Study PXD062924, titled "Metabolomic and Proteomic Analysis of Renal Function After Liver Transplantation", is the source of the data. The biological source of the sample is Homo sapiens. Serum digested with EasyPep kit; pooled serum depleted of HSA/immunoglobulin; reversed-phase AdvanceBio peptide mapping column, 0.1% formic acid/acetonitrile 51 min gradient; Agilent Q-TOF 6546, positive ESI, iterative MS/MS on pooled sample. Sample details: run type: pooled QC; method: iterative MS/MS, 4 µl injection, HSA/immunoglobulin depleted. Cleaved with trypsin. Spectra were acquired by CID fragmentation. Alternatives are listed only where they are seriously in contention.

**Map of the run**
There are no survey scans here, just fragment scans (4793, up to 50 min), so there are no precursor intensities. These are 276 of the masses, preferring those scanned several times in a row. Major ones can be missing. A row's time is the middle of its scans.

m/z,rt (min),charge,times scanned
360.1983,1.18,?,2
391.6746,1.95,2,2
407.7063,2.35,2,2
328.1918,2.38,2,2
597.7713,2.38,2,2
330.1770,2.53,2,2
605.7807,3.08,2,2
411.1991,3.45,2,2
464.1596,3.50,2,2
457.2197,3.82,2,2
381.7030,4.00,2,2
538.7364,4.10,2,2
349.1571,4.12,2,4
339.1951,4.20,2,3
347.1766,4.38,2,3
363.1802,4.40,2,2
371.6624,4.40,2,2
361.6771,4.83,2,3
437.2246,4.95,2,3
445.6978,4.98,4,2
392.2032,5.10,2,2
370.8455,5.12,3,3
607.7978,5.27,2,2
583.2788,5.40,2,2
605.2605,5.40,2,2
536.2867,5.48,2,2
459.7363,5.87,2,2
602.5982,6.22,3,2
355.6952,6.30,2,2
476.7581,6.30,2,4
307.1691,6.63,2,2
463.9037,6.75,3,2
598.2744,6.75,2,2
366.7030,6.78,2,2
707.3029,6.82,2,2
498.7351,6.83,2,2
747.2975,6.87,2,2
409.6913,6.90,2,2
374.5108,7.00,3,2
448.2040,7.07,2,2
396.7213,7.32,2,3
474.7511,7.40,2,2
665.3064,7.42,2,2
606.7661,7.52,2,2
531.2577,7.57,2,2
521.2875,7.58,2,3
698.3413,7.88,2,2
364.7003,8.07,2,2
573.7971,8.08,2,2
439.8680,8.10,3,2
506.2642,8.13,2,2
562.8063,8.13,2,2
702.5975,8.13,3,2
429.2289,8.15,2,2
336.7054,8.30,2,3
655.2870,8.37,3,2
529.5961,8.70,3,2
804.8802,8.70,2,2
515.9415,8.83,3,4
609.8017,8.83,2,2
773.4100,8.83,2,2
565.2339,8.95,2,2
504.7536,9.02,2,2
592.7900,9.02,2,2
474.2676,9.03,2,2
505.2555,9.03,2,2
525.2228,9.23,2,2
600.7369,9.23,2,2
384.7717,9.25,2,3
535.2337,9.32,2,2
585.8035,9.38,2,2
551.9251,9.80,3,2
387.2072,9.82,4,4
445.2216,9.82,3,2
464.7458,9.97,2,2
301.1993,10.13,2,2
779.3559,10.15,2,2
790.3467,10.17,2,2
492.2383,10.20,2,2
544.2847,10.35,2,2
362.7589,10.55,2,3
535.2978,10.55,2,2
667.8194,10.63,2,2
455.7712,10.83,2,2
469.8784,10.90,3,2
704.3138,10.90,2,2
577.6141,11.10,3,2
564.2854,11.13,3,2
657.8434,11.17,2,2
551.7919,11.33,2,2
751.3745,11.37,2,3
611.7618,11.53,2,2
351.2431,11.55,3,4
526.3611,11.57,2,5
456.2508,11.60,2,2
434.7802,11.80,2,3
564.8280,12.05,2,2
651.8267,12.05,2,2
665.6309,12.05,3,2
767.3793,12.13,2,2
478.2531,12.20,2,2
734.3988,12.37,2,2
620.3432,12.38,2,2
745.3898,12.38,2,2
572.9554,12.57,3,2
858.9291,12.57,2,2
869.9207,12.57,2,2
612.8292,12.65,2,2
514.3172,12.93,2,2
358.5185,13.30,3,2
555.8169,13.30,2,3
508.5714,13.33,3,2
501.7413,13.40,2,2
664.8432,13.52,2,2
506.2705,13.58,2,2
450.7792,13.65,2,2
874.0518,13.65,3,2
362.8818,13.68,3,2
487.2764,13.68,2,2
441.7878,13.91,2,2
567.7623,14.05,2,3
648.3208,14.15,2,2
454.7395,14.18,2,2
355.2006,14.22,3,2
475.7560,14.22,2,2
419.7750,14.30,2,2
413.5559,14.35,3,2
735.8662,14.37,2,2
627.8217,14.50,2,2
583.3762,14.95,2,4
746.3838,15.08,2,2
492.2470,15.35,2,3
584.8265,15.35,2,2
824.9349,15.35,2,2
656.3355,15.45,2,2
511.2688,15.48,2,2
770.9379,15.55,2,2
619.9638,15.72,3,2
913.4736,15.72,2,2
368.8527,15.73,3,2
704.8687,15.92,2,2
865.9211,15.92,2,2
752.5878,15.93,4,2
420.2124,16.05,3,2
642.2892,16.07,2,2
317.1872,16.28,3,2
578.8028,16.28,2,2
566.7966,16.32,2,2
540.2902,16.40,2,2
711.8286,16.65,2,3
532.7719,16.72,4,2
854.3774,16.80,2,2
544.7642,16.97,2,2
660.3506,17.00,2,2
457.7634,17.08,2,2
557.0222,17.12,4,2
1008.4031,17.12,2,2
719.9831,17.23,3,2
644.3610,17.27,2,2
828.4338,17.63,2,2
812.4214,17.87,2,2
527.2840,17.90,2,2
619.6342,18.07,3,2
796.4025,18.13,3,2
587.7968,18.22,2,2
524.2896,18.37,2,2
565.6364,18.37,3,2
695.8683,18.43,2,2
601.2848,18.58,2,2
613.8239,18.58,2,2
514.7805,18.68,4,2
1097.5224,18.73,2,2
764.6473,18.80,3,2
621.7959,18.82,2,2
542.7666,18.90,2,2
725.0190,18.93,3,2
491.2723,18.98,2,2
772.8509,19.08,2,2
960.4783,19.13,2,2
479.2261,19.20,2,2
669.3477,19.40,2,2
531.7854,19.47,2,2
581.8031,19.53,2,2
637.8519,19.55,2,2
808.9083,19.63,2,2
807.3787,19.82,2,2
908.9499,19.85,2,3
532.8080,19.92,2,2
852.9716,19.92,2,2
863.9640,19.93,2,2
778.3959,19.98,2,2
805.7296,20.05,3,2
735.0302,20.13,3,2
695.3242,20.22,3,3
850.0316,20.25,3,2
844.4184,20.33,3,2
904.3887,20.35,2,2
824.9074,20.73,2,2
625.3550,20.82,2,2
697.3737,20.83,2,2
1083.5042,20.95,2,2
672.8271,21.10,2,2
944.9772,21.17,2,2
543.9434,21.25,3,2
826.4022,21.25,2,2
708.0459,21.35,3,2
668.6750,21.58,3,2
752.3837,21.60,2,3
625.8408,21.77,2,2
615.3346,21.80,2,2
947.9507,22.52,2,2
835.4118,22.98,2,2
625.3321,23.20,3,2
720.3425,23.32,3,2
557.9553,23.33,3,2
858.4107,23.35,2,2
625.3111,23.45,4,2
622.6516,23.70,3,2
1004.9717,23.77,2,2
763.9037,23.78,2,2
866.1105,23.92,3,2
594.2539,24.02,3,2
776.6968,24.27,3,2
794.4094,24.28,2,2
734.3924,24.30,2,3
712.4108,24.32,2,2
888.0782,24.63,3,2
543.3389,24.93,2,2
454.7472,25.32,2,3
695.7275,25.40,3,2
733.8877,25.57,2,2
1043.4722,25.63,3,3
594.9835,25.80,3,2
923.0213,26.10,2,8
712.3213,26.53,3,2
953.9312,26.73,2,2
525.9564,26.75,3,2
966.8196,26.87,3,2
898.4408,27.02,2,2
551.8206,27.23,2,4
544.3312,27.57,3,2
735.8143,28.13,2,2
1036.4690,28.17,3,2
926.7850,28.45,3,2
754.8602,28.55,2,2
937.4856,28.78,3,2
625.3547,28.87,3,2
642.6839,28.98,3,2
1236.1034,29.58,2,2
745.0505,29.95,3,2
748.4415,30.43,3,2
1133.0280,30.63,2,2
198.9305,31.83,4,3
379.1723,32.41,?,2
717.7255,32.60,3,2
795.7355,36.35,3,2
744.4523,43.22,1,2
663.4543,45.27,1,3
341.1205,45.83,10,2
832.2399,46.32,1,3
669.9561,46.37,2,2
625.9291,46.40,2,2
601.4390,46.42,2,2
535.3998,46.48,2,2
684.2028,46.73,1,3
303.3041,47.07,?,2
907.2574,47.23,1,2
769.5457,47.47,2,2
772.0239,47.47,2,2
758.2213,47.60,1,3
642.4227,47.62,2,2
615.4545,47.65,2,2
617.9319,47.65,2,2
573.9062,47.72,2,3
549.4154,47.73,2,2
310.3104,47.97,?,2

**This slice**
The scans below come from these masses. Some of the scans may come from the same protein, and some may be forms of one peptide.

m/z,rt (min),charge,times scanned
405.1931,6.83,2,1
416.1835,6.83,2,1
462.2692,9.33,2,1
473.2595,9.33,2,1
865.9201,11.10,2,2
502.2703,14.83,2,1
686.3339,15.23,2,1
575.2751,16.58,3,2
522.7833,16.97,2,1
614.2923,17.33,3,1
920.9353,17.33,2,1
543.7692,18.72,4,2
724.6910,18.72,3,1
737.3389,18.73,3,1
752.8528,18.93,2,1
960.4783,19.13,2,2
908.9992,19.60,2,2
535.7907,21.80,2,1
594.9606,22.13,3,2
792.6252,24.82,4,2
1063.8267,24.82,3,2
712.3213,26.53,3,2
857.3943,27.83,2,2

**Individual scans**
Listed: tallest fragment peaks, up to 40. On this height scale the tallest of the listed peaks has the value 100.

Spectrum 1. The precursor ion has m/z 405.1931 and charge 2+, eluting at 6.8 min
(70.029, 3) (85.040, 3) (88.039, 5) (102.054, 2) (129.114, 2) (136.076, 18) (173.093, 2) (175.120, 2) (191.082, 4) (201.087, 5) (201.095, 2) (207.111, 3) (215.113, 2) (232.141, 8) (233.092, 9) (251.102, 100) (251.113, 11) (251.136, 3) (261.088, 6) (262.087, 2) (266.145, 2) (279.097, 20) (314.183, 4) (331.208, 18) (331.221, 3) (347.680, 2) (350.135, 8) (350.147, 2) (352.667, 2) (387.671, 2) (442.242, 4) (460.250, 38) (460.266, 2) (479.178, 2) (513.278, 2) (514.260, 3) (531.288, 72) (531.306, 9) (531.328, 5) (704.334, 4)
Ranking: {"DYAEVGR": "99%"}
From: Haptoglobin (HP, P00738)
Peak labels:
| m/z | ion |
|---|---|
| 175.120 | y1 |
| 232.141 | y2 |
| 331.208 | y3 |
| 460.250 | y4 |
| 531.288 | y5 |
| 266.145 | y5++ |
| 347.680 | y6++ |
| 279.097 | b2 |
| 350.135 | b3 |
| 479.178 | b4 |
| 215.113 | y2-NH3 |
| 314.183 | y3-NH3 |
| 442.242 | y4-H2O |
| 513.278 | y5-H2O |
| 514.260 | y5-NH3 |
| 261.088 | b2-H2O |
| 88.039 | a1 |
| 251.102 | a2 |
| 173.093 | int. AE-CO |
| 201.087 | int. AE |
| 102.054 | immonium E |
| 129.114 | immonium R |
| 136.076 | immonium Y |

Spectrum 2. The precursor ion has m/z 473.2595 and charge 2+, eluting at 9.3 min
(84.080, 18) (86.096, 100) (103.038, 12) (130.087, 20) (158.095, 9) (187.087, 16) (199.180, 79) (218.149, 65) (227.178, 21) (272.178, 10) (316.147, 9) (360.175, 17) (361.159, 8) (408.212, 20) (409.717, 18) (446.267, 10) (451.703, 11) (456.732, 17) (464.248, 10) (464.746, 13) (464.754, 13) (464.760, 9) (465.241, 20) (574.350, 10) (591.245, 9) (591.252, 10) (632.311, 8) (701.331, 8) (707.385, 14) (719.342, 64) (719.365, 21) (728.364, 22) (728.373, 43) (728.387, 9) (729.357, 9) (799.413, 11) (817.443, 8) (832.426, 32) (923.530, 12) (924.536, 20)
Ranking: {"ILGGHLDAK and a sodium ion in place of a proton (+21.982 Da), position not fixed by the fragments": "90%"}
From: Haptoglobin (HP, P00738) (or a close relative)
Peak labels:
| m/z | ion |
|---|---|
| 218.149 | y2 |
| 719.342 | y7 |
| 360.175 | y7++ |
| 832.426 | y8 |
| 227.178 | b2 |
| 728.373 | b7 |
| 130.087 | y1-NH3 |
| 701.331 | y7-H2O |
| 199.180 | a2 |
| 464.746 | prec-NH3++ |
| 84.080 | immonium K-NH3 |
| 86.096 | immonium L/I |

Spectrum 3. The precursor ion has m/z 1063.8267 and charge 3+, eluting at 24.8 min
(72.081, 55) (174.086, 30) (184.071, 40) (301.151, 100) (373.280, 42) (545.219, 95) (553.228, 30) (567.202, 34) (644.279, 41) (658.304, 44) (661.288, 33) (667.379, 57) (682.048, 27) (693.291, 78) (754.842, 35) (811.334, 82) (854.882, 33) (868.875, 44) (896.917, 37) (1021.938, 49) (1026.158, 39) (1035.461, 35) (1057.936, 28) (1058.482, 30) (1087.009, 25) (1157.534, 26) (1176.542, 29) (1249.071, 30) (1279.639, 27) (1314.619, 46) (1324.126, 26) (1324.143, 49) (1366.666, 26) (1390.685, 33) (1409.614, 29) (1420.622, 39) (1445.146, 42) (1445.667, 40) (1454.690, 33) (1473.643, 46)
Ranking: {"NSVDELNNNVEAVSQTSSSSFQYMYLLK plus a sodium ion in place of a proton (+21.982 Da), site not determined": "40%"}
From: Fibrinogen beta chain (FGB, P02675), if the peptide is right
Peak labels:
| m/z | ion |
|---|---|
| 373.280 | y3 |
| 667.379 | y5 |
| 1279.639 | y10 |
| 1366.666 | y11 |
| 1445.146 | y25++ |
| 301.151 | b3 |
| 567.202 | b5 |
| 1420.622 | b13 |
| 184.071 | b2-H2O |
| 174.086 | a2 |
| 72.081 | immonium V |

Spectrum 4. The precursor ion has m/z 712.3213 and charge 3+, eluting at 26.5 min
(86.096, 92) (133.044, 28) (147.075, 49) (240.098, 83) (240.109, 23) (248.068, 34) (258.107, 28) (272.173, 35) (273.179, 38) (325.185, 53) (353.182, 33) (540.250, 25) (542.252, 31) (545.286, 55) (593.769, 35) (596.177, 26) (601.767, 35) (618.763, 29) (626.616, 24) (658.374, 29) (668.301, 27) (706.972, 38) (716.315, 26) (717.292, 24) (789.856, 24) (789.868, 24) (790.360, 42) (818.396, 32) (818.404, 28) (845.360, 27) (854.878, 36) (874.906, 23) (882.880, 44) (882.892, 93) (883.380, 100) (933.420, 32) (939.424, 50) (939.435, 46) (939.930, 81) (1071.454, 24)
Ranking: {"EQLGEFYEALDC[+57.0215]LC[+57.0215]IPR + a sodium ion in place of a proton (+21.982 Da) (site open)": "90%"}
From: Alpha-1-acid glycoprotein 2 (ORM2, P19652)
Peak labels:
| m/z | ion |
|---|---|
| 272.173 | y2 |
| 545.286 | y4 |
| 658.374 | y5 |
| 818.404 | y6 |
| 933.420 | y7 |
| 716.315 | y11++ |
| 789.856 | y12++ |
| 882.892 | y14++ |
| 939.435 | y15++ |
| 258.107 | b2 |
| 845.360 | y13-H2O++ |
| 240.098 | b2-H2O |
| 353.182 | b3-H2O |
| 1071.454 | b9-H2O |
| 86.096 | immonium L/I |
| 133.044 | immonium C(cam) |
| 790.360 | y12++ iso1 |
| 939.930 | y15++ iso1 |

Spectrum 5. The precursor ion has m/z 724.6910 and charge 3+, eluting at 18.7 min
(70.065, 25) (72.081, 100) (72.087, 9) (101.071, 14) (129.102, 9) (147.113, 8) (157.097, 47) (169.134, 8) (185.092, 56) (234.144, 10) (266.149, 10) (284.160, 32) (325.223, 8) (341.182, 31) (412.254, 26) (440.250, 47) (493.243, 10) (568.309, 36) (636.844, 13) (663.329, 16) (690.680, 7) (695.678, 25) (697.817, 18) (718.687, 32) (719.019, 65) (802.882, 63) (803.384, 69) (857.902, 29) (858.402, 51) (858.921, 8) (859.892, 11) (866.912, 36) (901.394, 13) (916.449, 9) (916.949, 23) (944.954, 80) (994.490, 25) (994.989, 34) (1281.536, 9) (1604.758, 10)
Ranking: {"SPVGVQPILNEHTFC[+57.0215]AGMSK": "99%"}
From: Haptoglobin (HP, P00738)
Peak labels:
| m/z | ion |
|---|---|
| 147.113 | y1 |
| 234.144 | y2 |
| 493.243 | y5 |
| 901.394 | y8 |
| 1281.536 | y11 |
| 697.817 | y12++ |
| 1604.758 | y14 |
| 802.882 | y14++ |
| 866.912 | y15++ |
| 916.449 | y16++ |
| 944.954 | y17++ |
| 994.490 | y18++ |
| 663.329 | y18+++ |
| 695.678 | y19+++ |
| 185.092 | b2 |
| 284.160 | b3 |
| 341.182 | b4 |
| 440.250 | b5 |
| 568.309 | b6 |
| 129.102 | y1-H2O |
| 857.902 | y15-H2O++ |
| 858.402 | y15-NH3++ |
| 266.149 | b3-H2O |
| 157.097 | a2 |
| 412.254 | a5 |
| 718.687 | prec-H2O+++ |
| 719.019 | prec-NH3+++ |
| 70.065 | immonium P |
| 72.081 | immonium V |
| 101.071 | immonium Q |
| 803.384 | y14++ iso1 |
| 994.989 | y18++ iso1 |

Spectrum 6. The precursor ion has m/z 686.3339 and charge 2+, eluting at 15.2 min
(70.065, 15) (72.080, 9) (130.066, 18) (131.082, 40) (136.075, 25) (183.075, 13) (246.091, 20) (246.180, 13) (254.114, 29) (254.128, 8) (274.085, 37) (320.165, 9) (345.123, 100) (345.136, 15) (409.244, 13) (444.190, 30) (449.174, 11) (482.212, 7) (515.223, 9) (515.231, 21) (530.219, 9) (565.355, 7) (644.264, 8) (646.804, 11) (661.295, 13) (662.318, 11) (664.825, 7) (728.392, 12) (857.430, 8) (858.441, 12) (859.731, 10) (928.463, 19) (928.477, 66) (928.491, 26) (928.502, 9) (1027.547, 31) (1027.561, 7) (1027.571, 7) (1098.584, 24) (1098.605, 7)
Ranking: {"[+26.0157]-SC[+57.0215]AVAEYGVYVK": "85%"}
From: Haptoglobin (HP, P00738) (or a close relative)
Peak labels:
| m/z | ion |
|---|---|
| 246.180 | y2 |
| 409.244 | y3 |
| 728.392 | y6 |
| 857.430 | y7 |
| 928.477 | y8 |
| 1027.547 | y9 |
| 1098.584 | y10 |
| 274.085 | b2 |
| 345.123 | b3 |
| 444.190 | b4 |
| 515.231 | b5 |
| 644.264 | b6 |
| 246.091 | a2 |
| 72.080 | immonium V |
| 136.075 | immonium Y |

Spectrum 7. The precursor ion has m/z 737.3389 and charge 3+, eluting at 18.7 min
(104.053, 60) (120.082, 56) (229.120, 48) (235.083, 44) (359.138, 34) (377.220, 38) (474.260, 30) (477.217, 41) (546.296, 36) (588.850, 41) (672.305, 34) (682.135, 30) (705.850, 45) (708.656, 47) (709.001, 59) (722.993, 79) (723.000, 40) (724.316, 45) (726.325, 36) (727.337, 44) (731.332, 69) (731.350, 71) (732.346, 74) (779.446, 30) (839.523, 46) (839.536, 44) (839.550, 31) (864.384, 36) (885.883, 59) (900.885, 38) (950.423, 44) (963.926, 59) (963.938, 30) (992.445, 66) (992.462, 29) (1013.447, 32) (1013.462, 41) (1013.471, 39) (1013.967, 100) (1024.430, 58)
Ranking: {"SPVGVQPILNEHTFC[+57.0215]AGMSK + a calcium ion in place of two protons (+37.947 Da) (site open)": "40%"}
From: Haptoglobin (HP, P00738), if the peptide is right
Peak labels:
| m/z | ion |
|---|---|
| 885.883 | y15++ |
| 963.926 | y17++ |
| 1013.462 | y18++ |
| 705.850 | b13++ |
| 731.332 | prec-H2O+++ |
| 104.053 | immonium M |
| 120.082 | immonium F |

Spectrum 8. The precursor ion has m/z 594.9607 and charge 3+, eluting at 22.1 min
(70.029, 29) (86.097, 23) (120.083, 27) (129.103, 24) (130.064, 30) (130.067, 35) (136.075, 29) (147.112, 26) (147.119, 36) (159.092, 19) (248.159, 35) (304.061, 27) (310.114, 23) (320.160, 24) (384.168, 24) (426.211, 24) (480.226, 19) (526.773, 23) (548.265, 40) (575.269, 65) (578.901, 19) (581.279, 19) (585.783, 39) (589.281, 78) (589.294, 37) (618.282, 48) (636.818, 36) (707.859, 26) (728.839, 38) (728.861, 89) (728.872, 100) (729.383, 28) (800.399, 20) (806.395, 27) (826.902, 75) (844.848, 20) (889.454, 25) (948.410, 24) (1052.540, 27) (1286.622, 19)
Ranking: {"[+26.0157]-NWGLSFYADKPETTK": "70%"}
From: Alpha-1-acid glycoprotein 2 (ORM2, P19652), if the peptide is right
Peak labels:
| m/z | ion |
|---|---|
| 147.112 | y1 |
| 248.159 | y2 |
| 889.454 | y8 |
| 1052.540 | y9 |
| 526.773 | y9++ |
| 1286.622 | y11 |
| 728.872 | y13++ |
| 384.168 | b3 |
| 129.103 | y1-H2O |
| 310.114 | b2-NH3 |
| 480.226 | b4-NH3 |
| 948.410 | b8-NH3 |
| 589.281 | prec-NH3+++ |
| 86.097 | immonium L/I |
| 120.083 | immonium F |
| 136.075 | immonium Y |
| 159.092 | immonium W |

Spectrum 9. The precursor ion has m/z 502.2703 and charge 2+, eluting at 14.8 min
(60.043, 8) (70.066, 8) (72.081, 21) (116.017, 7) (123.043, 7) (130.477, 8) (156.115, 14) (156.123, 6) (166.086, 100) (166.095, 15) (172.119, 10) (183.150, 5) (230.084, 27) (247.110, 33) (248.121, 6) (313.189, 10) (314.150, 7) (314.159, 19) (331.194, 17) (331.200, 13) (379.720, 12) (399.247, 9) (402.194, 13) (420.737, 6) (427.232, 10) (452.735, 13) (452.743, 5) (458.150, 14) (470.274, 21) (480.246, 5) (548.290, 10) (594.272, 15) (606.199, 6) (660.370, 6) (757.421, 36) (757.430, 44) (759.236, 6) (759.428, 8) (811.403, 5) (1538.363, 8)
Ranking: {"VM[+15.9949]PICLPSK": "99%"}
From: Haptoglobin (HP, P00738) (or a close relative)
Peak labels:
| m/z | ion |
|---|---|
| 331.200 | y3 |
| 660.370 | y6 |
| 757.430 | y7 |
| 452.735 | y8++ |
| 247.110 | b2 |
| 313.189 | y3-H2O |
| 420.737 | y8-CH4SO++ |
| 70.066 | immonium P |
| 72.081 | immonium V |

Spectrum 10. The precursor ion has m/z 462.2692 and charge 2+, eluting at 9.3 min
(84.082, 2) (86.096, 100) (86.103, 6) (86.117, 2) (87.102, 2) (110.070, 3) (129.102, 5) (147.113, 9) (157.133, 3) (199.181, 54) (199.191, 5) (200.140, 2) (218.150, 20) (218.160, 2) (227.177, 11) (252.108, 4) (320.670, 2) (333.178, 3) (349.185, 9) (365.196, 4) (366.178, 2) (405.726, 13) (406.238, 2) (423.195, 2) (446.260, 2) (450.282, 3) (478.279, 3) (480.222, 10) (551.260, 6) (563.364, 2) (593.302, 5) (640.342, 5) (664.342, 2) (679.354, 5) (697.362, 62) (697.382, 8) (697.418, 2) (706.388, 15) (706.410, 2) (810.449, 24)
Relative to scan 2, the neutral mass is about 21.98 Da lighter. Shared peaks include scan 2's b2 and y2. Shifted by that mass, divided by the ion's charge: that scan's b7 to 706.388, y7 to 697.362, y7++ to 349.185, y8 to 810.449.
Ranking: {"ILGGHLDAK": "99%"}
From: Haptoglobin (HP, P00738) (or a close relative)
Peak labels:
| m/z | ion |
|---|---|
| 147.113 | y1 |
| 218.150 | y2 |
| 333.178 | y3 |
| 446.260 | y4 |
| 640.342 | y6 |
| 320.670 | y6++ |
| 697.362 | y7 |
| 349.185 | y7++ |
| 810.449 | y8 |
| 405.726 | y8++ |
| 227.177 | b2 |
| 478.279 | b5 |
| 706.388 | b7 |
| 129.102 | y1-H2O |
| 200.140 | y2-H2O |
| 679.354 | y7-H2O |
| 199.181 | a2 |
| 450.282 | a5 |
| 252.108 | int. GGH |
| 365.196 | int. LGGH |
| 366.178 | int. HLD |
| 423.195 | int. GHLD |
| 84.082 | immonium K-NH3 |
| 86.096 | immonium L/I |
| 110.070 | immonium H |

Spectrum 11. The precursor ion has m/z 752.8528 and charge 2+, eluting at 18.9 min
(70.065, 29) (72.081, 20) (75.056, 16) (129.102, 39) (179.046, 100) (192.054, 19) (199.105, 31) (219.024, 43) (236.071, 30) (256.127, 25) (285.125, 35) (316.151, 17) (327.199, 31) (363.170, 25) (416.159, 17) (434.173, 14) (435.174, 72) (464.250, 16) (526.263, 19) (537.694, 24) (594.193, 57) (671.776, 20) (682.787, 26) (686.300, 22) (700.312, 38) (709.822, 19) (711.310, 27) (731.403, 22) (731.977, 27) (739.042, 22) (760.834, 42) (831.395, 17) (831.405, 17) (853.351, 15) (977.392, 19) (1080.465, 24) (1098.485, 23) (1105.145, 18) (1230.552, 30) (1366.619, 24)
Ranking: no reliable match

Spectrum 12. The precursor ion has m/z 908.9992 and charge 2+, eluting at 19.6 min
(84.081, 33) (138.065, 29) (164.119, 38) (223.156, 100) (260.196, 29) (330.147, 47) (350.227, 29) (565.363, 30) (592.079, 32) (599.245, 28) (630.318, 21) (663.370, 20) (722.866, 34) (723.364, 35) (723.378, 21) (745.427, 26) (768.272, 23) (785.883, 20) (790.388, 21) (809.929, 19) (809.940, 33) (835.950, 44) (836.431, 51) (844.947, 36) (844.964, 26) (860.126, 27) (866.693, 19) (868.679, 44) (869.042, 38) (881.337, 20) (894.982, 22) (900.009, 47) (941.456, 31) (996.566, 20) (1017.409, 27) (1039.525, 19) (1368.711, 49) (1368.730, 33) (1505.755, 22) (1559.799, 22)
Ranking: {"VVLHPNYSQVDIGLIK, carrying a sodium ion in place of a proton (+21.982 Da) at an undetermined site": "40%"}
From: Haptoglobin (HP, P00738), if the peptide is right
Peak labels:
| m/z | ion |
|---|---|
| 260.196 | y2 |
| 1368.711 | y12 |
| 1505.755 | y13 |
| 809.929 | y14++ |
| 722.866 | b13++ |
| 835.950 | b15++ |
| 663.370 | y6-NH3 |
| 900.009 | prec-H2O++ |
| 84.081 | immonium K-NH3 |
| 723.364 | b13++ iso1 |

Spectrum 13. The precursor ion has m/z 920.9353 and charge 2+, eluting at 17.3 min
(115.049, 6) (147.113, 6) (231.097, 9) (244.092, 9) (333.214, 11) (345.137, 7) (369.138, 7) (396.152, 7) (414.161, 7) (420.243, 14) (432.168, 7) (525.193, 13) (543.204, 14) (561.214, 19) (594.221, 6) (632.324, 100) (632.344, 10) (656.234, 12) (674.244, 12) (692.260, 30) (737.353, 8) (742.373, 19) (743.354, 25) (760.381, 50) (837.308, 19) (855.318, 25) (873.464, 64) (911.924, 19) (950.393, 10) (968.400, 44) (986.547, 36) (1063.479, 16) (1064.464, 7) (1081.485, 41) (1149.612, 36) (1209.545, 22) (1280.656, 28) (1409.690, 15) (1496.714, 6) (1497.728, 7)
Ranking: {"GGETSEMYLIQPDSSVK": "99%"}
From: Fibrinogen beta chain (FGB, P02675)
Peak labels:
| m/z | ion |
|---|---|
| 147.113 | y1 |
| 333.214 | y3 |
| 420.243 | y4 |
| 632.324 | y6 |
| 760.381 | y7 |
| 873.464 | y8 |
| 986.547 | y9 |
| 1149.612 | y10 |
| 1280.656 | y11 |
| 1409.690 | y12 |
| 1496.714 | y13 |
| 115.049 | b2 |
| 244.092 | b3 |
| 345.137 | b4 |
| 432.168 | b5 |
| 561.214 | b6 |
| 692.260 | b7 |
| 855.318 | b8 |
| 968.400 | b9 |
| 1081.485 | b10 |
| 1209.545 | b11 |
| 742.373 | y7-H2O |
| 743.354 | y7-NH3 |
| 414.161 | b5-H2O |
| 543.204 | b6-H2O |
| 674.244 | b7-H2O |
| 837.308 | b8-H2O |
| 950.393 | b9-H2O |
| 1063.479 | b10-H2O |
| 911.924 | prec-H2O++ |
| 231.097 | int. ET |
| 1497.728 | y13 iso1 |

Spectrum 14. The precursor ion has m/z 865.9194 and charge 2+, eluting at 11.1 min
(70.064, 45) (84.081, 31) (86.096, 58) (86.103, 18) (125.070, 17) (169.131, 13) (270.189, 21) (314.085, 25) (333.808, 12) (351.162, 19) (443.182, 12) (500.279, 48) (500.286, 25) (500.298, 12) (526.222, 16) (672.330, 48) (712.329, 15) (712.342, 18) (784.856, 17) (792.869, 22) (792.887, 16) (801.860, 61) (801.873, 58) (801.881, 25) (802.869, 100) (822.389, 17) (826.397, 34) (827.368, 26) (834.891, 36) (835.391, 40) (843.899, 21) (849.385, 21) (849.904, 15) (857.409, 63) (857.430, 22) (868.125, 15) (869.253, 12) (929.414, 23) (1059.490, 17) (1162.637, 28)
Ranking: {"LRTEGDGVYTLNNEK with a sodium ion in place of a proton (+21.982 Da); the site is not settled": "40%"}
From: Haptoglobin (HP, P00738), if the peptide is right
Peak labels:
| m/z | ion |
|---|---|
| 526.222 | y4 |
| 1059.490 | y9 |
| 270.189 | b2 |
| 500.286 | b4 |
| 672.330 | b6 |
| 792.869 | b14++ |
| 712.329 | b7-NH3 |
| 857.409 | prec-NH3++ |
| 84.081 | immonium K-NH3 |
| 86.096 | immonium L/I |

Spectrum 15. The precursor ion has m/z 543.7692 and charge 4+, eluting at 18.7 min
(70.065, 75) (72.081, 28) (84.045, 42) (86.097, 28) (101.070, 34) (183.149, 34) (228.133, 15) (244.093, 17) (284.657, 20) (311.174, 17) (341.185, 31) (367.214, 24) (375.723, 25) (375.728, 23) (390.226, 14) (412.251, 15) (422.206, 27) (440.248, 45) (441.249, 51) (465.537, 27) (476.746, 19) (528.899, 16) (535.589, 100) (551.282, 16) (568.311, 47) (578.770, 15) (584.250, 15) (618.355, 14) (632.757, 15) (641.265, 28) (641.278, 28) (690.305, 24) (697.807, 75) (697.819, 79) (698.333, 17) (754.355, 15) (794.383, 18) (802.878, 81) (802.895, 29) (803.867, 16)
Same neutral mass as scan 5, in a different charge state and at about the same time. The peaks in common include that scan's b4, b5, b6, y12++ and y14++.
Ranking: {"SPVGVQPILNEHTFC[+57.0215]AGMSK": "90%"}
From: Haptoglobin (HP, P00738)
Peak labels:
| m/z | ion |
|---|---|
| 422.206 | y4 |
| 584.250 | y10++ |
| 641.265 | y11++ |
| 697.819 | y12++ |
| 465.537 | y12+++ |
| 754.355 | y13++ |
| 802.878 | y14++ |
| 535.589 | y14+++ |
| 341.185 | b4 |
| 440.248 | b5 |
| 568.311 | b6 |
| 632.757 | y11-NH3++ |
| 551.282 | b6-NH3 |
| 412.251 | a5 |
| 228.133 | int. VQ |
| 244.093 | int. NE |
| 70.065 | immonium P |
| 72.081 | immonium V |
| 84.045 | immonium E-H2O |
| 86.097 | immonium L/I |
| 101.070 | immonium Q |

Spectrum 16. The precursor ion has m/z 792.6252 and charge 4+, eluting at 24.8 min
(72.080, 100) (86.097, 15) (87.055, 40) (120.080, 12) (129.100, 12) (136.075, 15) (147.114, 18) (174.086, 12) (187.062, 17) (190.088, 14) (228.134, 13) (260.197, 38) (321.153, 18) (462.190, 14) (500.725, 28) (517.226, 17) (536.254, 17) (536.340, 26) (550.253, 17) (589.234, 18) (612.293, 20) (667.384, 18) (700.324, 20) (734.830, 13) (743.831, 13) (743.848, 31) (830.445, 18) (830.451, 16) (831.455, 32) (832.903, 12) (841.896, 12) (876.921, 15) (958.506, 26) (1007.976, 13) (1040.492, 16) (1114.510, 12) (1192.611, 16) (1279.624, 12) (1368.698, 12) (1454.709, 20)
Ranking: {"NSVDELNNNVEAVSQTSSSSFQYMYLLK": "90%"}
From: Fibrinogen beta chain (FGB, P02675)
Peak labels:
| m/z | ion |
|---|---|
| 147.114 | y1 |
| 260.197 | y2 |
| 536.340 | y4 |
| 667.384 | y5 |
| 830.451 | y6 |
| 958.506 | y7 |
| 1192.611 | y9 |
| 1279.624 | y10 |
| 841.896 | y14++ |
| 832.903 | y14-H2O++ |
| 876.921 | y15-NH3++ |
| 87.055 | a1 |
| 174.086 | a2 |
| 228.134 | int. LN |
| 72.080 | immonium V |
| 86.097 | immonium L/I |
| 120.080 | immonium F |
| 136.075 | immonium Y |

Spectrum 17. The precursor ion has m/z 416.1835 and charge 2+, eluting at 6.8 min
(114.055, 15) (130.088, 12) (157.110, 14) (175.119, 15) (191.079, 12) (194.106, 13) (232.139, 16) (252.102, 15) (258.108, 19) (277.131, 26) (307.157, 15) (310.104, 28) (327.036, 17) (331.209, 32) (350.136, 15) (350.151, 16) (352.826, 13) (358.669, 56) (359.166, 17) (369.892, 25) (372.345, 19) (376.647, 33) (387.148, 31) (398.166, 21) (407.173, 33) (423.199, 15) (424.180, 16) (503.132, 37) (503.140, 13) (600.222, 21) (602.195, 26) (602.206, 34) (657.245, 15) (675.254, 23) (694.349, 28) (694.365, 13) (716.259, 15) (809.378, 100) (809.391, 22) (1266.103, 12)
Compared with scan 1, the neutral mass is about 21.98 Da heavier. Recurring here: that scan's y1, y2 and y3.
Ranking: {"DYAEVGR with a sodium ion in place of a proton (+21.982 Da); the site is not settled": "90%"}
From: Haptoglobin (HP, P00738)
Peak labels:
| m/z | ion |
|---|---|
| 175.119 | y1 |
| 232.139 | y2 |
| 331.209 | y3 |
| 694.349 | y6 |
| 600.222 | b5 |
| 657.245 | b6 |
| 407.173 | prec-H2O++ |

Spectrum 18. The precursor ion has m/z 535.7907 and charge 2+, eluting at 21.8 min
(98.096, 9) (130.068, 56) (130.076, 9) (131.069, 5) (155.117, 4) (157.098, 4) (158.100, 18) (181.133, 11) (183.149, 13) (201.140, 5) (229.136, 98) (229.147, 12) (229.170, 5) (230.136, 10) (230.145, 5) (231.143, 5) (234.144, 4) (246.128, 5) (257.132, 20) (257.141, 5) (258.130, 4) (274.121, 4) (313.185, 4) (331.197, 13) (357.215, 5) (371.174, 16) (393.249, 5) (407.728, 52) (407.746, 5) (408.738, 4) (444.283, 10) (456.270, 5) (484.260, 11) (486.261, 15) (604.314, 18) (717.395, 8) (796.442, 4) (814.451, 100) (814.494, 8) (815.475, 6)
Ranking: {"[+26.0157]-VMPIC[+57.0215]LPSK": "70%"}
From: Haptoglobin (HP, P00738) (or a close relative), if the peptide is right
Peak labels:
| m/z | ion |
|---|---|
| 234.144 | y2 |
| 331.197 | y3 |
| 444.283 | y4 |
| 604.314 | y5 |
| 717.395 | y6 |
| 814.451 | y7 |
| 407.728 | y7++ |
| 257.132 | b2 |
| 313.185 | y3-H2O |
| 796.442 | y7-H2O |
| 98.096 | a1 |
| 229.136 | a2 |
| 246.128 | int. IC[+57.0215]-CO |
| 274.121 | int. IC[+57.0215] |
| 371.174 | int. PIC[+57.0215] |
| 484.260 | int. PIC[+57.0215]L |

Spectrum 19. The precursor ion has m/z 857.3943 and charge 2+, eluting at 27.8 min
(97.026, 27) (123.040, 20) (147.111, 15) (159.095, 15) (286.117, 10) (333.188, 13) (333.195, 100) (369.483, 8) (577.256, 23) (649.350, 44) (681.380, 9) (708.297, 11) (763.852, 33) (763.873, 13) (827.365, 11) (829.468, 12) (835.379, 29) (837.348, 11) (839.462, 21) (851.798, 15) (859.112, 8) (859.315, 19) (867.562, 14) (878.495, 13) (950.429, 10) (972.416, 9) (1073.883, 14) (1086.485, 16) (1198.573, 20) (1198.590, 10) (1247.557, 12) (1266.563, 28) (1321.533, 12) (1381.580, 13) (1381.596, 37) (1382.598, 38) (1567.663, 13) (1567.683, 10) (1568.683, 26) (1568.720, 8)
Ranking: {"MGPTELLIEMEDWK with a sodium ion in place of a proton (+21.982 Da) (unlocalised)": "90%"}
From: Fibrinogen beta chain (FGB, P02675)
Peak labels:
| m/z | ion |
|---|---|
| 147.111 | y1 |
| 333.195 | y2 |
| 577.256 | y4 |
| 708.297 | y5 |
| 859.315 | y6 |
| 972.416 | y7 |
| 1198.573 | y9 |
| 286.117 | b3 |
| 1266.563 | b11 |
| 1381.596 | b12 |
| 1567.683 | b13 |
| 1382.598 | b12 iso1 |

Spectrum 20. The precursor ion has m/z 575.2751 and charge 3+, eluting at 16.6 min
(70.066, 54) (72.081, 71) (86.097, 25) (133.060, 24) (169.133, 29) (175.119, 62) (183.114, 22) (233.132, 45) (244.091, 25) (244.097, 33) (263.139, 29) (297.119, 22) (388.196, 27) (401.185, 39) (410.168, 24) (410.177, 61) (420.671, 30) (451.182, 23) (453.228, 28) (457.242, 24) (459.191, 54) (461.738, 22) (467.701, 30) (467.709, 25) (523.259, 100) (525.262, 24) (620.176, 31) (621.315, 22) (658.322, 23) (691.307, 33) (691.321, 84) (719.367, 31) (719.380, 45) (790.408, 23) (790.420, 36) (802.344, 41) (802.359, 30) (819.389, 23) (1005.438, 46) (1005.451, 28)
Ranking: {"YVM[+15.9949]LPVADQDQC[+57.0215]IR": "99%"}
From: Haptoglobin (HP, P00738)
Peak labels:
| m/z | ion |
|---|---|
| 175.119 | y1 |
| 691.321 | y5 |
| 819.389 | y6 |
| 467.709 | y7++ |
| 1005.438 | y8 |
| 263.139 | b2 |
| 410.177 | b3 |
| 523.259 | b4 |
| 719.380 | b6 |
| 790.420 | b7 |
| 802.344 | y6-NH3 |
| 401.185 | y6-H2O++ |
| 459.191 | y7-NH3++ |
| 244.091 | int. DQ |
| 70.066 | immonium P |
| 72.081 | immonium V |
| 86.097 | immonium L/I |

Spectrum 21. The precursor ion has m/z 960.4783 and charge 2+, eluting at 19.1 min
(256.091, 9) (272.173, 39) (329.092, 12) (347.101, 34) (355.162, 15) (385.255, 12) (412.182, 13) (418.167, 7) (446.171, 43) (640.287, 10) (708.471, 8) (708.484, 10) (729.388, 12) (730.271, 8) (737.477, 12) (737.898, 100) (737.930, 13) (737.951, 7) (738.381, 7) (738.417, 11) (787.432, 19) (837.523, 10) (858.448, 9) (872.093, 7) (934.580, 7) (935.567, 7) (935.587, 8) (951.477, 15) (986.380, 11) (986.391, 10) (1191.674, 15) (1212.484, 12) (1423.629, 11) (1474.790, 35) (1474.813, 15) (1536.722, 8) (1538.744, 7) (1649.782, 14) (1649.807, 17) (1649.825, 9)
Ranking: {"GEC[+57.0215]VPGEQEPEPILIPR": "99%"}
From: Protein AMBP (AMBP, P02760)
Peak labels:
| m/z | ion |
|---|---|
| 272.173 | y2 |
| 385.255 | y3 |
| 708.471 | y6 |
| 837.523 | y7 |
| 934.580 | y8 |
| 1191.674 | y10 |
| 1474.790 | y13 |
| 737.898 | y13++ |
| 787.432 | y14++ |
| 347.101 | b3 |
| 446.171 | b4 |
| 986.391 | b9 |
| 1212.484 | b11 |
| 729.388 | y13-NH3++ |
| 858.448 | y15-H2O++ |
| 329.092 | b3-H2O |
| 951.477 | prec-H2O++ |
| 355.162 | int. QEP |
| 412.182 | int. PGEQ |
| 935.587 | y8 iso1 |

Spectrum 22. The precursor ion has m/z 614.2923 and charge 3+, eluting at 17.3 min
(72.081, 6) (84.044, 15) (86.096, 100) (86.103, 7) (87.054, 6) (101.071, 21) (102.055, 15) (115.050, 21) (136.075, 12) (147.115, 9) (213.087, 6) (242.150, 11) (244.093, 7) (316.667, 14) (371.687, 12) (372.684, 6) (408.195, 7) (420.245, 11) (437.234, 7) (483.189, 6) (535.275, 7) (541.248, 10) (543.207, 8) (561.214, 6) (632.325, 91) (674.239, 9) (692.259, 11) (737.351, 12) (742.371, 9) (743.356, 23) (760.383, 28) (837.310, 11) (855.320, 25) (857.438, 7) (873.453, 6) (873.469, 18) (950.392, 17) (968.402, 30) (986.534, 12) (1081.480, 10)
The same neutral mass as scan 13, in a different charge state and at about the same time. The peaks in common include that scan's b8, b9, b10, y1, y4, y6, y7 and y8.
Ranking: {"GGETSEMYLIQPDSSVK": "99%"}
From: Fibrinogen beta chain (FGB, P02675)
Peak labels:
| m/z | ion |
|---|---|
| 147.115 | y1 |
| 420.245 | y4 |
| 535.275 | y5 |
| 632.325 | y6 |
| 316.667 | y6++ |
| 760.383 | y7 |
| 873.469 | y8 |
| 437.234 | y8++ |
| 115.050 | b2 |
| 244.093 | b3 |
| 561.214 | b6 |
| 692.259 | b7 |
| 855.320 | b8 |
| 968.402 | b9 |
| 1081.480 | b10 |
| 742.371 | y7-H2O |
| 743.356 | y7-NH3 |
| 371.687 | y7-H2O++ |
| 543.207 | b6-H2O |
| 674.239 | b7-H2O |
| 837.310 | b8-H2O |
| 950.392 | b9-H2O |
| 87.054 | a2 |
| 213.087 | int. PD |
| 242.150 | int. IQ |
| 408.195 | int. MYL |
| 72.081 | immonium V |
| 84.044 | immonium E-H2O |
| 86.096 | immonium L/I |
| 101.071 | immonium Q |
| 102.055 | immonium E |
| 136.075 | immonium Y |

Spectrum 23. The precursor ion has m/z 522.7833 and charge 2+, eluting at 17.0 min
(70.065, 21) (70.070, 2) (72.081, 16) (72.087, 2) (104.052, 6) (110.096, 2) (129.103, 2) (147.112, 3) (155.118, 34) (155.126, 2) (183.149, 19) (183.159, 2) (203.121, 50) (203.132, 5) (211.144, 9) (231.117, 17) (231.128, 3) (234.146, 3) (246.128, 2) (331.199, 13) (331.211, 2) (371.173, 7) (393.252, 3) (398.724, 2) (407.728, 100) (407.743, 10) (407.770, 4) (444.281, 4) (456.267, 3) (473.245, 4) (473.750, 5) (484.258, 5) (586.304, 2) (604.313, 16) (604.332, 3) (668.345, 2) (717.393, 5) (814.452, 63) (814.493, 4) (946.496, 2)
Ranking: {"VMPIC[+57.0215]LPSK": "99%"}
From: Haptoglobin (HP, P00738) (or a close relative)
Peak labels:
| m/z | ion |
|---|---|
| 147.112 | y1 |
| 234.146 | y2 |
| 331.199 | y3 |
| 444.281 | y4 |
| 604.313 | y5 |
| 717.393 | y6 |
| 814.452 | y7 |
| 407.728 | y7++ |
| 473.245 | y8++ |
| 231.117 | b2 |
| 129.103 | y1-H2O |
| 586.304 | y5-H2O |
| 398.724 | y7-H2O++ |
| 203.121 | a2 |
| 183.149 | int. PI-CO |
| 211.144 | int. PI |
| 371.173 | int. PIC[+57.0215] |
| 484.258 | int. PIC[+57.0215]L |
| 668.345 | int. PIC[+57.0215]LPS |
| 70.065 | immonium P |
| 72.081 | immonium V |
| 104.052 | immonium M |

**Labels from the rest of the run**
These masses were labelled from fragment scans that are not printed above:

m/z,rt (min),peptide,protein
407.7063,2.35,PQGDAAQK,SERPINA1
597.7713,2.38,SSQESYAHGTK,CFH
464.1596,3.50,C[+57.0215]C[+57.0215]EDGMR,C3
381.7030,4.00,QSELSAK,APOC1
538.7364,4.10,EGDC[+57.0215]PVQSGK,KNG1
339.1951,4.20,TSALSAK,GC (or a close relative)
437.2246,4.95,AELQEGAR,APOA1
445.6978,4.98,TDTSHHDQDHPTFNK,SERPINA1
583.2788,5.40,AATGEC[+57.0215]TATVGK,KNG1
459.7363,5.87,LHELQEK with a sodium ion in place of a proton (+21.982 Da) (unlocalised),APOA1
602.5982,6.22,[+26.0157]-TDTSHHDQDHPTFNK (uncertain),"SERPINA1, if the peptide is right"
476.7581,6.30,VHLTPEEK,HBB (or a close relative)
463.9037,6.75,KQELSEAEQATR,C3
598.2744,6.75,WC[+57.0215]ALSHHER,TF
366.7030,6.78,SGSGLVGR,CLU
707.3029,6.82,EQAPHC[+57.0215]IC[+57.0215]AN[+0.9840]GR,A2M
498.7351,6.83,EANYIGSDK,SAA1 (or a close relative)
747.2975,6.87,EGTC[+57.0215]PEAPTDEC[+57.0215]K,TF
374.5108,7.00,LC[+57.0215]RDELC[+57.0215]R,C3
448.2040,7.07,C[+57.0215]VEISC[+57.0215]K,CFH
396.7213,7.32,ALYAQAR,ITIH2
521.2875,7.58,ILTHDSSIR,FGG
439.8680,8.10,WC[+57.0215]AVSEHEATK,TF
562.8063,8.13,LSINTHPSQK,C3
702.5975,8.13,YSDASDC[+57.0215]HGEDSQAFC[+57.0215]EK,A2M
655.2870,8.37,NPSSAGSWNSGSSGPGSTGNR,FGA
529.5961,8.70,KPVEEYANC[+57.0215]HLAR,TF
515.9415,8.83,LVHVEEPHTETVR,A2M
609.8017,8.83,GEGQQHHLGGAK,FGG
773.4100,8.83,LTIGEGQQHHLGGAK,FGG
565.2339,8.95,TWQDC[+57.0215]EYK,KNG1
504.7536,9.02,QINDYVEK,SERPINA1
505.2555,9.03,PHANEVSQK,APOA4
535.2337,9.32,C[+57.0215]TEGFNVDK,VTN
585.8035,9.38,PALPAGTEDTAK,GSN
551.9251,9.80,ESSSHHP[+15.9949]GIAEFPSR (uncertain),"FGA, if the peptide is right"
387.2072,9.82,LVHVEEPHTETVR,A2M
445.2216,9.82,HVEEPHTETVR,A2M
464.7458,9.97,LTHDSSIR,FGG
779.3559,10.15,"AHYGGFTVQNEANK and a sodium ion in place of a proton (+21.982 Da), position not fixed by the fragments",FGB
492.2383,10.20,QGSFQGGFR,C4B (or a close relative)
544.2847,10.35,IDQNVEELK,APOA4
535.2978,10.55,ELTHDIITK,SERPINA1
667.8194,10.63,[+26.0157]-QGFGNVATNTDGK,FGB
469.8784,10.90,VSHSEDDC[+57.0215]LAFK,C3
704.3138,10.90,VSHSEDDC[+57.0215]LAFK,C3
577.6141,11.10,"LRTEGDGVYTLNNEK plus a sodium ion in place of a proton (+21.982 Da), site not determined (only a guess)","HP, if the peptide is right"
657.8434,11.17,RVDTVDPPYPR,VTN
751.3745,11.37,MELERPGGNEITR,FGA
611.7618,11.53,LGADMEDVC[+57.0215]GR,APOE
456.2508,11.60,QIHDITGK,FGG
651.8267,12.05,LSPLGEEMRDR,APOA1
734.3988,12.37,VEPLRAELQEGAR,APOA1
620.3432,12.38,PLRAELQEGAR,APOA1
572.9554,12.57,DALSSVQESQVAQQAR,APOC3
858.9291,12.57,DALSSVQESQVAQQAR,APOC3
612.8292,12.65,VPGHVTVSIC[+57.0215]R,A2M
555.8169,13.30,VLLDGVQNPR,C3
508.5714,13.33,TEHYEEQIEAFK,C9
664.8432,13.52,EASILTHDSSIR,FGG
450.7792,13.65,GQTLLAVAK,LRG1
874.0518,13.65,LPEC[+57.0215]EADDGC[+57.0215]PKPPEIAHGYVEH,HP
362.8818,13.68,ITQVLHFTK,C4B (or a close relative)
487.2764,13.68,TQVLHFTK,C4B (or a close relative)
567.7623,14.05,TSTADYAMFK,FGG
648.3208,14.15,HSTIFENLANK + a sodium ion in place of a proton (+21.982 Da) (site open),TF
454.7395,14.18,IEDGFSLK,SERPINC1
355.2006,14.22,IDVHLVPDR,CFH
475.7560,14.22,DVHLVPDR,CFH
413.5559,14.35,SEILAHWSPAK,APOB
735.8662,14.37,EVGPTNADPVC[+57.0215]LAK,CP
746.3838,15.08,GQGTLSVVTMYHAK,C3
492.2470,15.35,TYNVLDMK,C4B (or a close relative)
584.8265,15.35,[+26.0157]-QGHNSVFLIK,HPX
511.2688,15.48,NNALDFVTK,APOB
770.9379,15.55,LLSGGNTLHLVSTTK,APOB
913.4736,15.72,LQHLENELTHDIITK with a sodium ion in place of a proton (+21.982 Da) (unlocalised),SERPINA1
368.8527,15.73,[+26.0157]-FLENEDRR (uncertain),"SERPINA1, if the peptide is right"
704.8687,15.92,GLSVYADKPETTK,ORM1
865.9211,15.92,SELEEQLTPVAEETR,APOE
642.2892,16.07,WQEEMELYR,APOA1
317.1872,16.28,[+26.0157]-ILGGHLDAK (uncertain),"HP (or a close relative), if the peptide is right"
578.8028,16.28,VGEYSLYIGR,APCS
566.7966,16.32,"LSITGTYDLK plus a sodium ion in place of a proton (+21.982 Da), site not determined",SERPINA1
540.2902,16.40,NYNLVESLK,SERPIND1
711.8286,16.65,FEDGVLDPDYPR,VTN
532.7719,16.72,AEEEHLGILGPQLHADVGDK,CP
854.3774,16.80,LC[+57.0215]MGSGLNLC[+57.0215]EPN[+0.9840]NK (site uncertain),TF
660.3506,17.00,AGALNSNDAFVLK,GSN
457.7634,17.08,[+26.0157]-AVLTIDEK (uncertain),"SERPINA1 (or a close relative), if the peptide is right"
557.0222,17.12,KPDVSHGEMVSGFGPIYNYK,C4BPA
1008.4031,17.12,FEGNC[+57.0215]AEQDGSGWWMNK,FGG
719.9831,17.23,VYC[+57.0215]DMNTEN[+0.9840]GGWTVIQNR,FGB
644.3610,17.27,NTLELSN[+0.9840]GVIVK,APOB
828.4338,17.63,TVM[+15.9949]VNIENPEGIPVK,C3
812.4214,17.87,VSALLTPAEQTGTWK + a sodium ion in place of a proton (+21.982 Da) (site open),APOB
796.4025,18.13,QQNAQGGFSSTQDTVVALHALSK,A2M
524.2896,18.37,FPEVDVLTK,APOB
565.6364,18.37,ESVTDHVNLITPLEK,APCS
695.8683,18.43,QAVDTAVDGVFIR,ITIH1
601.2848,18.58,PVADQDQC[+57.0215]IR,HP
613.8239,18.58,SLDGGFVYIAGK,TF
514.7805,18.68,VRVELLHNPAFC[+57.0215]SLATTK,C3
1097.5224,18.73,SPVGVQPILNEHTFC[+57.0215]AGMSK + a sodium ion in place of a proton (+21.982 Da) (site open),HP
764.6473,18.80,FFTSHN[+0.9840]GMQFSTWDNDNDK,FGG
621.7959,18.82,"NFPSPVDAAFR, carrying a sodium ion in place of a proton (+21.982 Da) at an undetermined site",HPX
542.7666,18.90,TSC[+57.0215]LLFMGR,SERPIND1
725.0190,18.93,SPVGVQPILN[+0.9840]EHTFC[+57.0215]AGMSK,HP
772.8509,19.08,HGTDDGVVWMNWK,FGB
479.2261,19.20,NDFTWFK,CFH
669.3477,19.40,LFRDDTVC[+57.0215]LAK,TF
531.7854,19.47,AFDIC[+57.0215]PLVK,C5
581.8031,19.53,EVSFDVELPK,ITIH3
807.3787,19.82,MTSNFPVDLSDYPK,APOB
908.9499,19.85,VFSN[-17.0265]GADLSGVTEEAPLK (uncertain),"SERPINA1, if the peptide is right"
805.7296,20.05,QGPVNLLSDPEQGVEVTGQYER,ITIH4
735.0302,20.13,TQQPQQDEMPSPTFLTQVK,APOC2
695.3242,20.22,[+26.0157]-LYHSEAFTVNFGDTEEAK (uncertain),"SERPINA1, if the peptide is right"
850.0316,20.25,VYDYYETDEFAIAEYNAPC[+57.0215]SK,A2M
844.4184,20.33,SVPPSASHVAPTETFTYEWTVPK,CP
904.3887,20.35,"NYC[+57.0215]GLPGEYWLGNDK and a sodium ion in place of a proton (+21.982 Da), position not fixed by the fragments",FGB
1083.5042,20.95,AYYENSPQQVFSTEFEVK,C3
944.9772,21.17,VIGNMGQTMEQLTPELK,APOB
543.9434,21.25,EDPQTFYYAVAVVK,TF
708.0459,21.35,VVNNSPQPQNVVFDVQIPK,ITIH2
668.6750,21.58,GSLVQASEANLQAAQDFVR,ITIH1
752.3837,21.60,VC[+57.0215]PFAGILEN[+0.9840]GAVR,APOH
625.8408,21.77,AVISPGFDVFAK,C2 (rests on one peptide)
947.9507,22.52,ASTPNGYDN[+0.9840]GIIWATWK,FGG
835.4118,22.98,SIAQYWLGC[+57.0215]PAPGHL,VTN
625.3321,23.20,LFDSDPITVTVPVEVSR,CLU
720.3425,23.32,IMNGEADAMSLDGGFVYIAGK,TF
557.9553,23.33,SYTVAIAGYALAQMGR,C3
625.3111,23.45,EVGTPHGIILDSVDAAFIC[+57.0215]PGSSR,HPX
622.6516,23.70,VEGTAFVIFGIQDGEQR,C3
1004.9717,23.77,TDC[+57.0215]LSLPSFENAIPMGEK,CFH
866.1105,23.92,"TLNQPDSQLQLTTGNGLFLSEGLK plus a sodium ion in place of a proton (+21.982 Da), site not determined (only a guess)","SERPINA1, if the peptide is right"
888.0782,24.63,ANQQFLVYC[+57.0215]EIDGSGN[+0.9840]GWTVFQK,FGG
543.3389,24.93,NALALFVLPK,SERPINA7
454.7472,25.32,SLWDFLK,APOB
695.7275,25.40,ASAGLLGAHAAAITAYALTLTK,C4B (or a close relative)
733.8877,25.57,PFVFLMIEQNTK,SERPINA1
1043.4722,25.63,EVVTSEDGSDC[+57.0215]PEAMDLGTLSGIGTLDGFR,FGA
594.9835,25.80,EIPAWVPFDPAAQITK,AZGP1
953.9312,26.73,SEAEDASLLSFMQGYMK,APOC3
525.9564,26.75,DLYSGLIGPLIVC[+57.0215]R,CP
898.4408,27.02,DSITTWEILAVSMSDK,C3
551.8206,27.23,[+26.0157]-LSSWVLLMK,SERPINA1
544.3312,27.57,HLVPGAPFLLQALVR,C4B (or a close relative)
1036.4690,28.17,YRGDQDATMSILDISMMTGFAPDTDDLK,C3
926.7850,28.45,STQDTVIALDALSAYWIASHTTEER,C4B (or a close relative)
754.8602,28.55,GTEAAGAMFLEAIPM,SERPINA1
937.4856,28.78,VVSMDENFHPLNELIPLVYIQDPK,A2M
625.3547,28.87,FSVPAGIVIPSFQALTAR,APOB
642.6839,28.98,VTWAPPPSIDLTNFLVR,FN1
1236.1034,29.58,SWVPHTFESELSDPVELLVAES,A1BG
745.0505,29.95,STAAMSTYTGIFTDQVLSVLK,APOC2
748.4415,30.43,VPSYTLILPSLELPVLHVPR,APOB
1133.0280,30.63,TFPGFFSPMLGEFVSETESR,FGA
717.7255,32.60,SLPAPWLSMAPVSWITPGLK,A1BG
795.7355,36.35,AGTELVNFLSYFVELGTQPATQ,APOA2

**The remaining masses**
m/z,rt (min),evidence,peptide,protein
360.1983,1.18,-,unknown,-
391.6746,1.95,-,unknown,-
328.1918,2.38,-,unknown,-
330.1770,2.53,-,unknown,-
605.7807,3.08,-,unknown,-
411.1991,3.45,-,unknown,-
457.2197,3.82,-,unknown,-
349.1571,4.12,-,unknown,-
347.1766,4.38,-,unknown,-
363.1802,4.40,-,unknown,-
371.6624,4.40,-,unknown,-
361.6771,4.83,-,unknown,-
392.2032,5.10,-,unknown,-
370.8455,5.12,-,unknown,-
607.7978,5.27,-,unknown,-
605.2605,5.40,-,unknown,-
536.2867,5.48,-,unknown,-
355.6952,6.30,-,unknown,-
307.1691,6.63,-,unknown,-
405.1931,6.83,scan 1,DYAEVGR,HP
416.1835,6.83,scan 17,DYAEVGR + a sodium ion in place of a proton (+21.982 Da) (site open),HP
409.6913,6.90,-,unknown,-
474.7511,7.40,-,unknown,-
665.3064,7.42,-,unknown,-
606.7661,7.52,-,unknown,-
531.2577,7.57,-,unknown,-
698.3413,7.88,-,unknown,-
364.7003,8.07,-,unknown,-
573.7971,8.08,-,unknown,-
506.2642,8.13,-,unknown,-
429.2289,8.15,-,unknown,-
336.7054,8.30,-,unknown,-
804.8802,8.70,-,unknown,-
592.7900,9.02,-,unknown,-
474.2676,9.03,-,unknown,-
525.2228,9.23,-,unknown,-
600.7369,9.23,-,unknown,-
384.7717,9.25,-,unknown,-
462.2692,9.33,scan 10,ILGGHLDAK,HP (or a close relative)
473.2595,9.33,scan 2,ILGGHLDAK with a sodium ion in place of a proton (+21.982 Da); the site is not settled,HP (or a close relative)
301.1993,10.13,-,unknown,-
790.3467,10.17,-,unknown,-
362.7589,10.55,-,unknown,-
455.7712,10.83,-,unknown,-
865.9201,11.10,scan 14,LRTEGDGVYTLNNEK with a sodium ion in place of a proton (+21.982 Da); the site is not settled (only a guess),"HP, if the peptide is right"
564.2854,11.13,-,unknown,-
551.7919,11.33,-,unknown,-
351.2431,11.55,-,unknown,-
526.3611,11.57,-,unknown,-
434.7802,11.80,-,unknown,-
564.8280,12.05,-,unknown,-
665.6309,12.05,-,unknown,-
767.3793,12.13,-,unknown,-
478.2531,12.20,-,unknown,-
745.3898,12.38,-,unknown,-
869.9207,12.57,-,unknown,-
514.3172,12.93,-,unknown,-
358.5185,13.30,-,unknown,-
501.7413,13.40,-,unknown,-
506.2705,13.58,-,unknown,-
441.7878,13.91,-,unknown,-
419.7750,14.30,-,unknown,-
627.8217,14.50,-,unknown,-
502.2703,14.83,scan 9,VM[+15.9949]PICLPSK,HP (or a close relative)
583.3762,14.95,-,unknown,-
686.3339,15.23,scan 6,[+26.0157]-SC[+57.0215]AVAEYGVYVK,HP (or a close relative)
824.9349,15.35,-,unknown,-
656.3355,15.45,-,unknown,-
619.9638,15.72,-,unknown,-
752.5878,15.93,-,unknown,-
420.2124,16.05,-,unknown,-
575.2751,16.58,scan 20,YVM[+15.9949]LPVADQDQC[+57.0215]IR,HP
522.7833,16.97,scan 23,VMPIC[+57.0215]LPSK,HP (or a close relative)
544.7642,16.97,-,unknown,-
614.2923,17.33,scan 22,GGETSEMYLIQPDSSVK,FGB
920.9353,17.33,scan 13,GGETSEMYLIQPDSSVK,FGB
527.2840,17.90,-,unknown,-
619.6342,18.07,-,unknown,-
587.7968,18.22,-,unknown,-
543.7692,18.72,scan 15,SPVGVQPILNEHTFC[+57.0215]AGMSK,HP
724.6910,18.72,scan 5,SPVGVQPILNEHTFC[+57.0215]AGMSK,HP
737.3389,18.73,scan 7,SPVGVQPILNEHTFC[+57.0215]AGMSK with a calcium ion in place of two protons (+37.947 Da); the site is not settled (only a guess),"HP, if the peptide is right"
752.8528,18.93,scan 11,unknown,-
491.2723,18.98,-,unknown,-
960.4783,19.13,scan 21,GEC[+57.0215]VPGEQEPEPILIPR,AMBP
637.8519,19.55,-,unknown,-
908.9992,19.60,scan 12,VVLHPNYSQVDIGLIK with a sodium ion in place of a proton (+21.982 Da); the site is not settled (only a guess),"HP, if the peptide is right"
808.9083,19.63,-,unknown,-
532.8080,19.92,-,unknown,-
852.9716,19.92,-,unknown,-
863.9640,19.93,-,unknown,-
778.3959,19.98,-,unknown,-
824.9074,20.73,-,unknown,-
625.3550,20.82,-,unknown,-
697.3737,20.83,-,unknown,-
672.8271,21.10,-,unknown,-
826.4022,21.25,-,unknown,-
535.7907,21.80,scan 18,[+26.0157]-VMPIC[+57.0215]LPSK (uncertain),"HP (or a close relative), if the peptide is right"
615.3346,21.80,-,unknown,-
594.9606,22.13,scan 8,[+26.0157]-NWGLSFYADKPETTK (uncertain),"ORM2, if the peptide is right"
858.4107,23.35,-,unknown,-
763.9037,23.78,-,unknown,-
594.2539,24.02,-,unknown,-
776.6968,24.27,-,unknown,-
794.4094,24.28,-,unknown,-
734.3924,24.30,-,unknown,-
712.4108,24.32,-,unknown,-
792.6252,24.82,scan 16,NSVDELNNNVEAVSQTSSSSFQYMYLLK,FGB
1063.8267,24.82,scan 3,"NSVDELNNNVEAVSQTSSSSFQYMYLLK, carrying a sodium ion in place of a proton (+21.982 Da) at an undetermined site (only a guess)","FGB, if the peptide is right"
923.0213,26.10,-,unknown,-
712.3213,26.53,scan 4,"EQLGEFYEALDC[+57.0215]LC[+57.0215]IPR, carrying a sodium ion in place of a proton (+21.982 Da) at an undetermined site",ORM2
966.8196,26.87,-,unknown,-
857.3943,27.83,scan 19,"MGPTELLIEMEDWK plus a sodium ion in place of a proton (+21.982 Da), site not determined",FGB
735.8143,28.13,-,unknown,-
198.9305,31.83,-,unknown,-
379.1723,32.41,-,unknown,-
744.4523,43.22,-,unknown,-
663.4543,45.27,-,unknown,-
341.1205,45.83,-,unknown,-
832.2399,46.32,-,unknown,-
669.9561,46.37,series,"likely an ethoxylated polymer, in a series 44.026 Da apart in neutral mass",-
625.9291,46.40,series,"likely an ethoxylated polymer, in a series 44.026 Da apart in neutral mass",-
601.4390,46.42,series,"likely an ethoxylated polymer, in a series 44.026 Da apart in neutral mass",-
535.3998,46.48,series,"likely an ethoxylated polymer, in a series 44.026 Da apart in neutral mass",-
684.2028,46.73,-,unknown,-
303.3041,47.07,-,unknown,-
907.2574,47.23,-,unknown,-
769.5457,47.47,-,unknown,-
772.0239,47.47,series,"likely an ethoxylated polymer, in a series 44.026 Da apart in neutral mass",-
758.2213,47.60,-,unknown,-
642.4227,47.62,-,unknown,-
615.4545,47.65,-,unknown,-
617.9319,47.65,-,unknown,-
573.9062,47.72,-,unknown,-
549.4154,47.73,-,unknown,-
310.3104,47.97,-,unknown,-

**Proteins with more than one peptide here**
- Scans 1, 2, 5, 6, 9, 10, 15, 17, 20 and 23: 6 peptides of Haptoglobin (HP, P00738). These scans cover residues 162-170, 262-277, 298-311, 326-345 and 380-391 of its 406 residues. 3 of the peptides could also come from a close relative. Scans 7, 12, 14 and 18 may belong here too.
- Scans 13, 16, 19 and 22: 3 peptides of Fibrinogen beta chain (FGB, P02675). These scans cover residues 125-152, 248-264 and 335-348 of its 491 residues. Scan 3 may belong here too.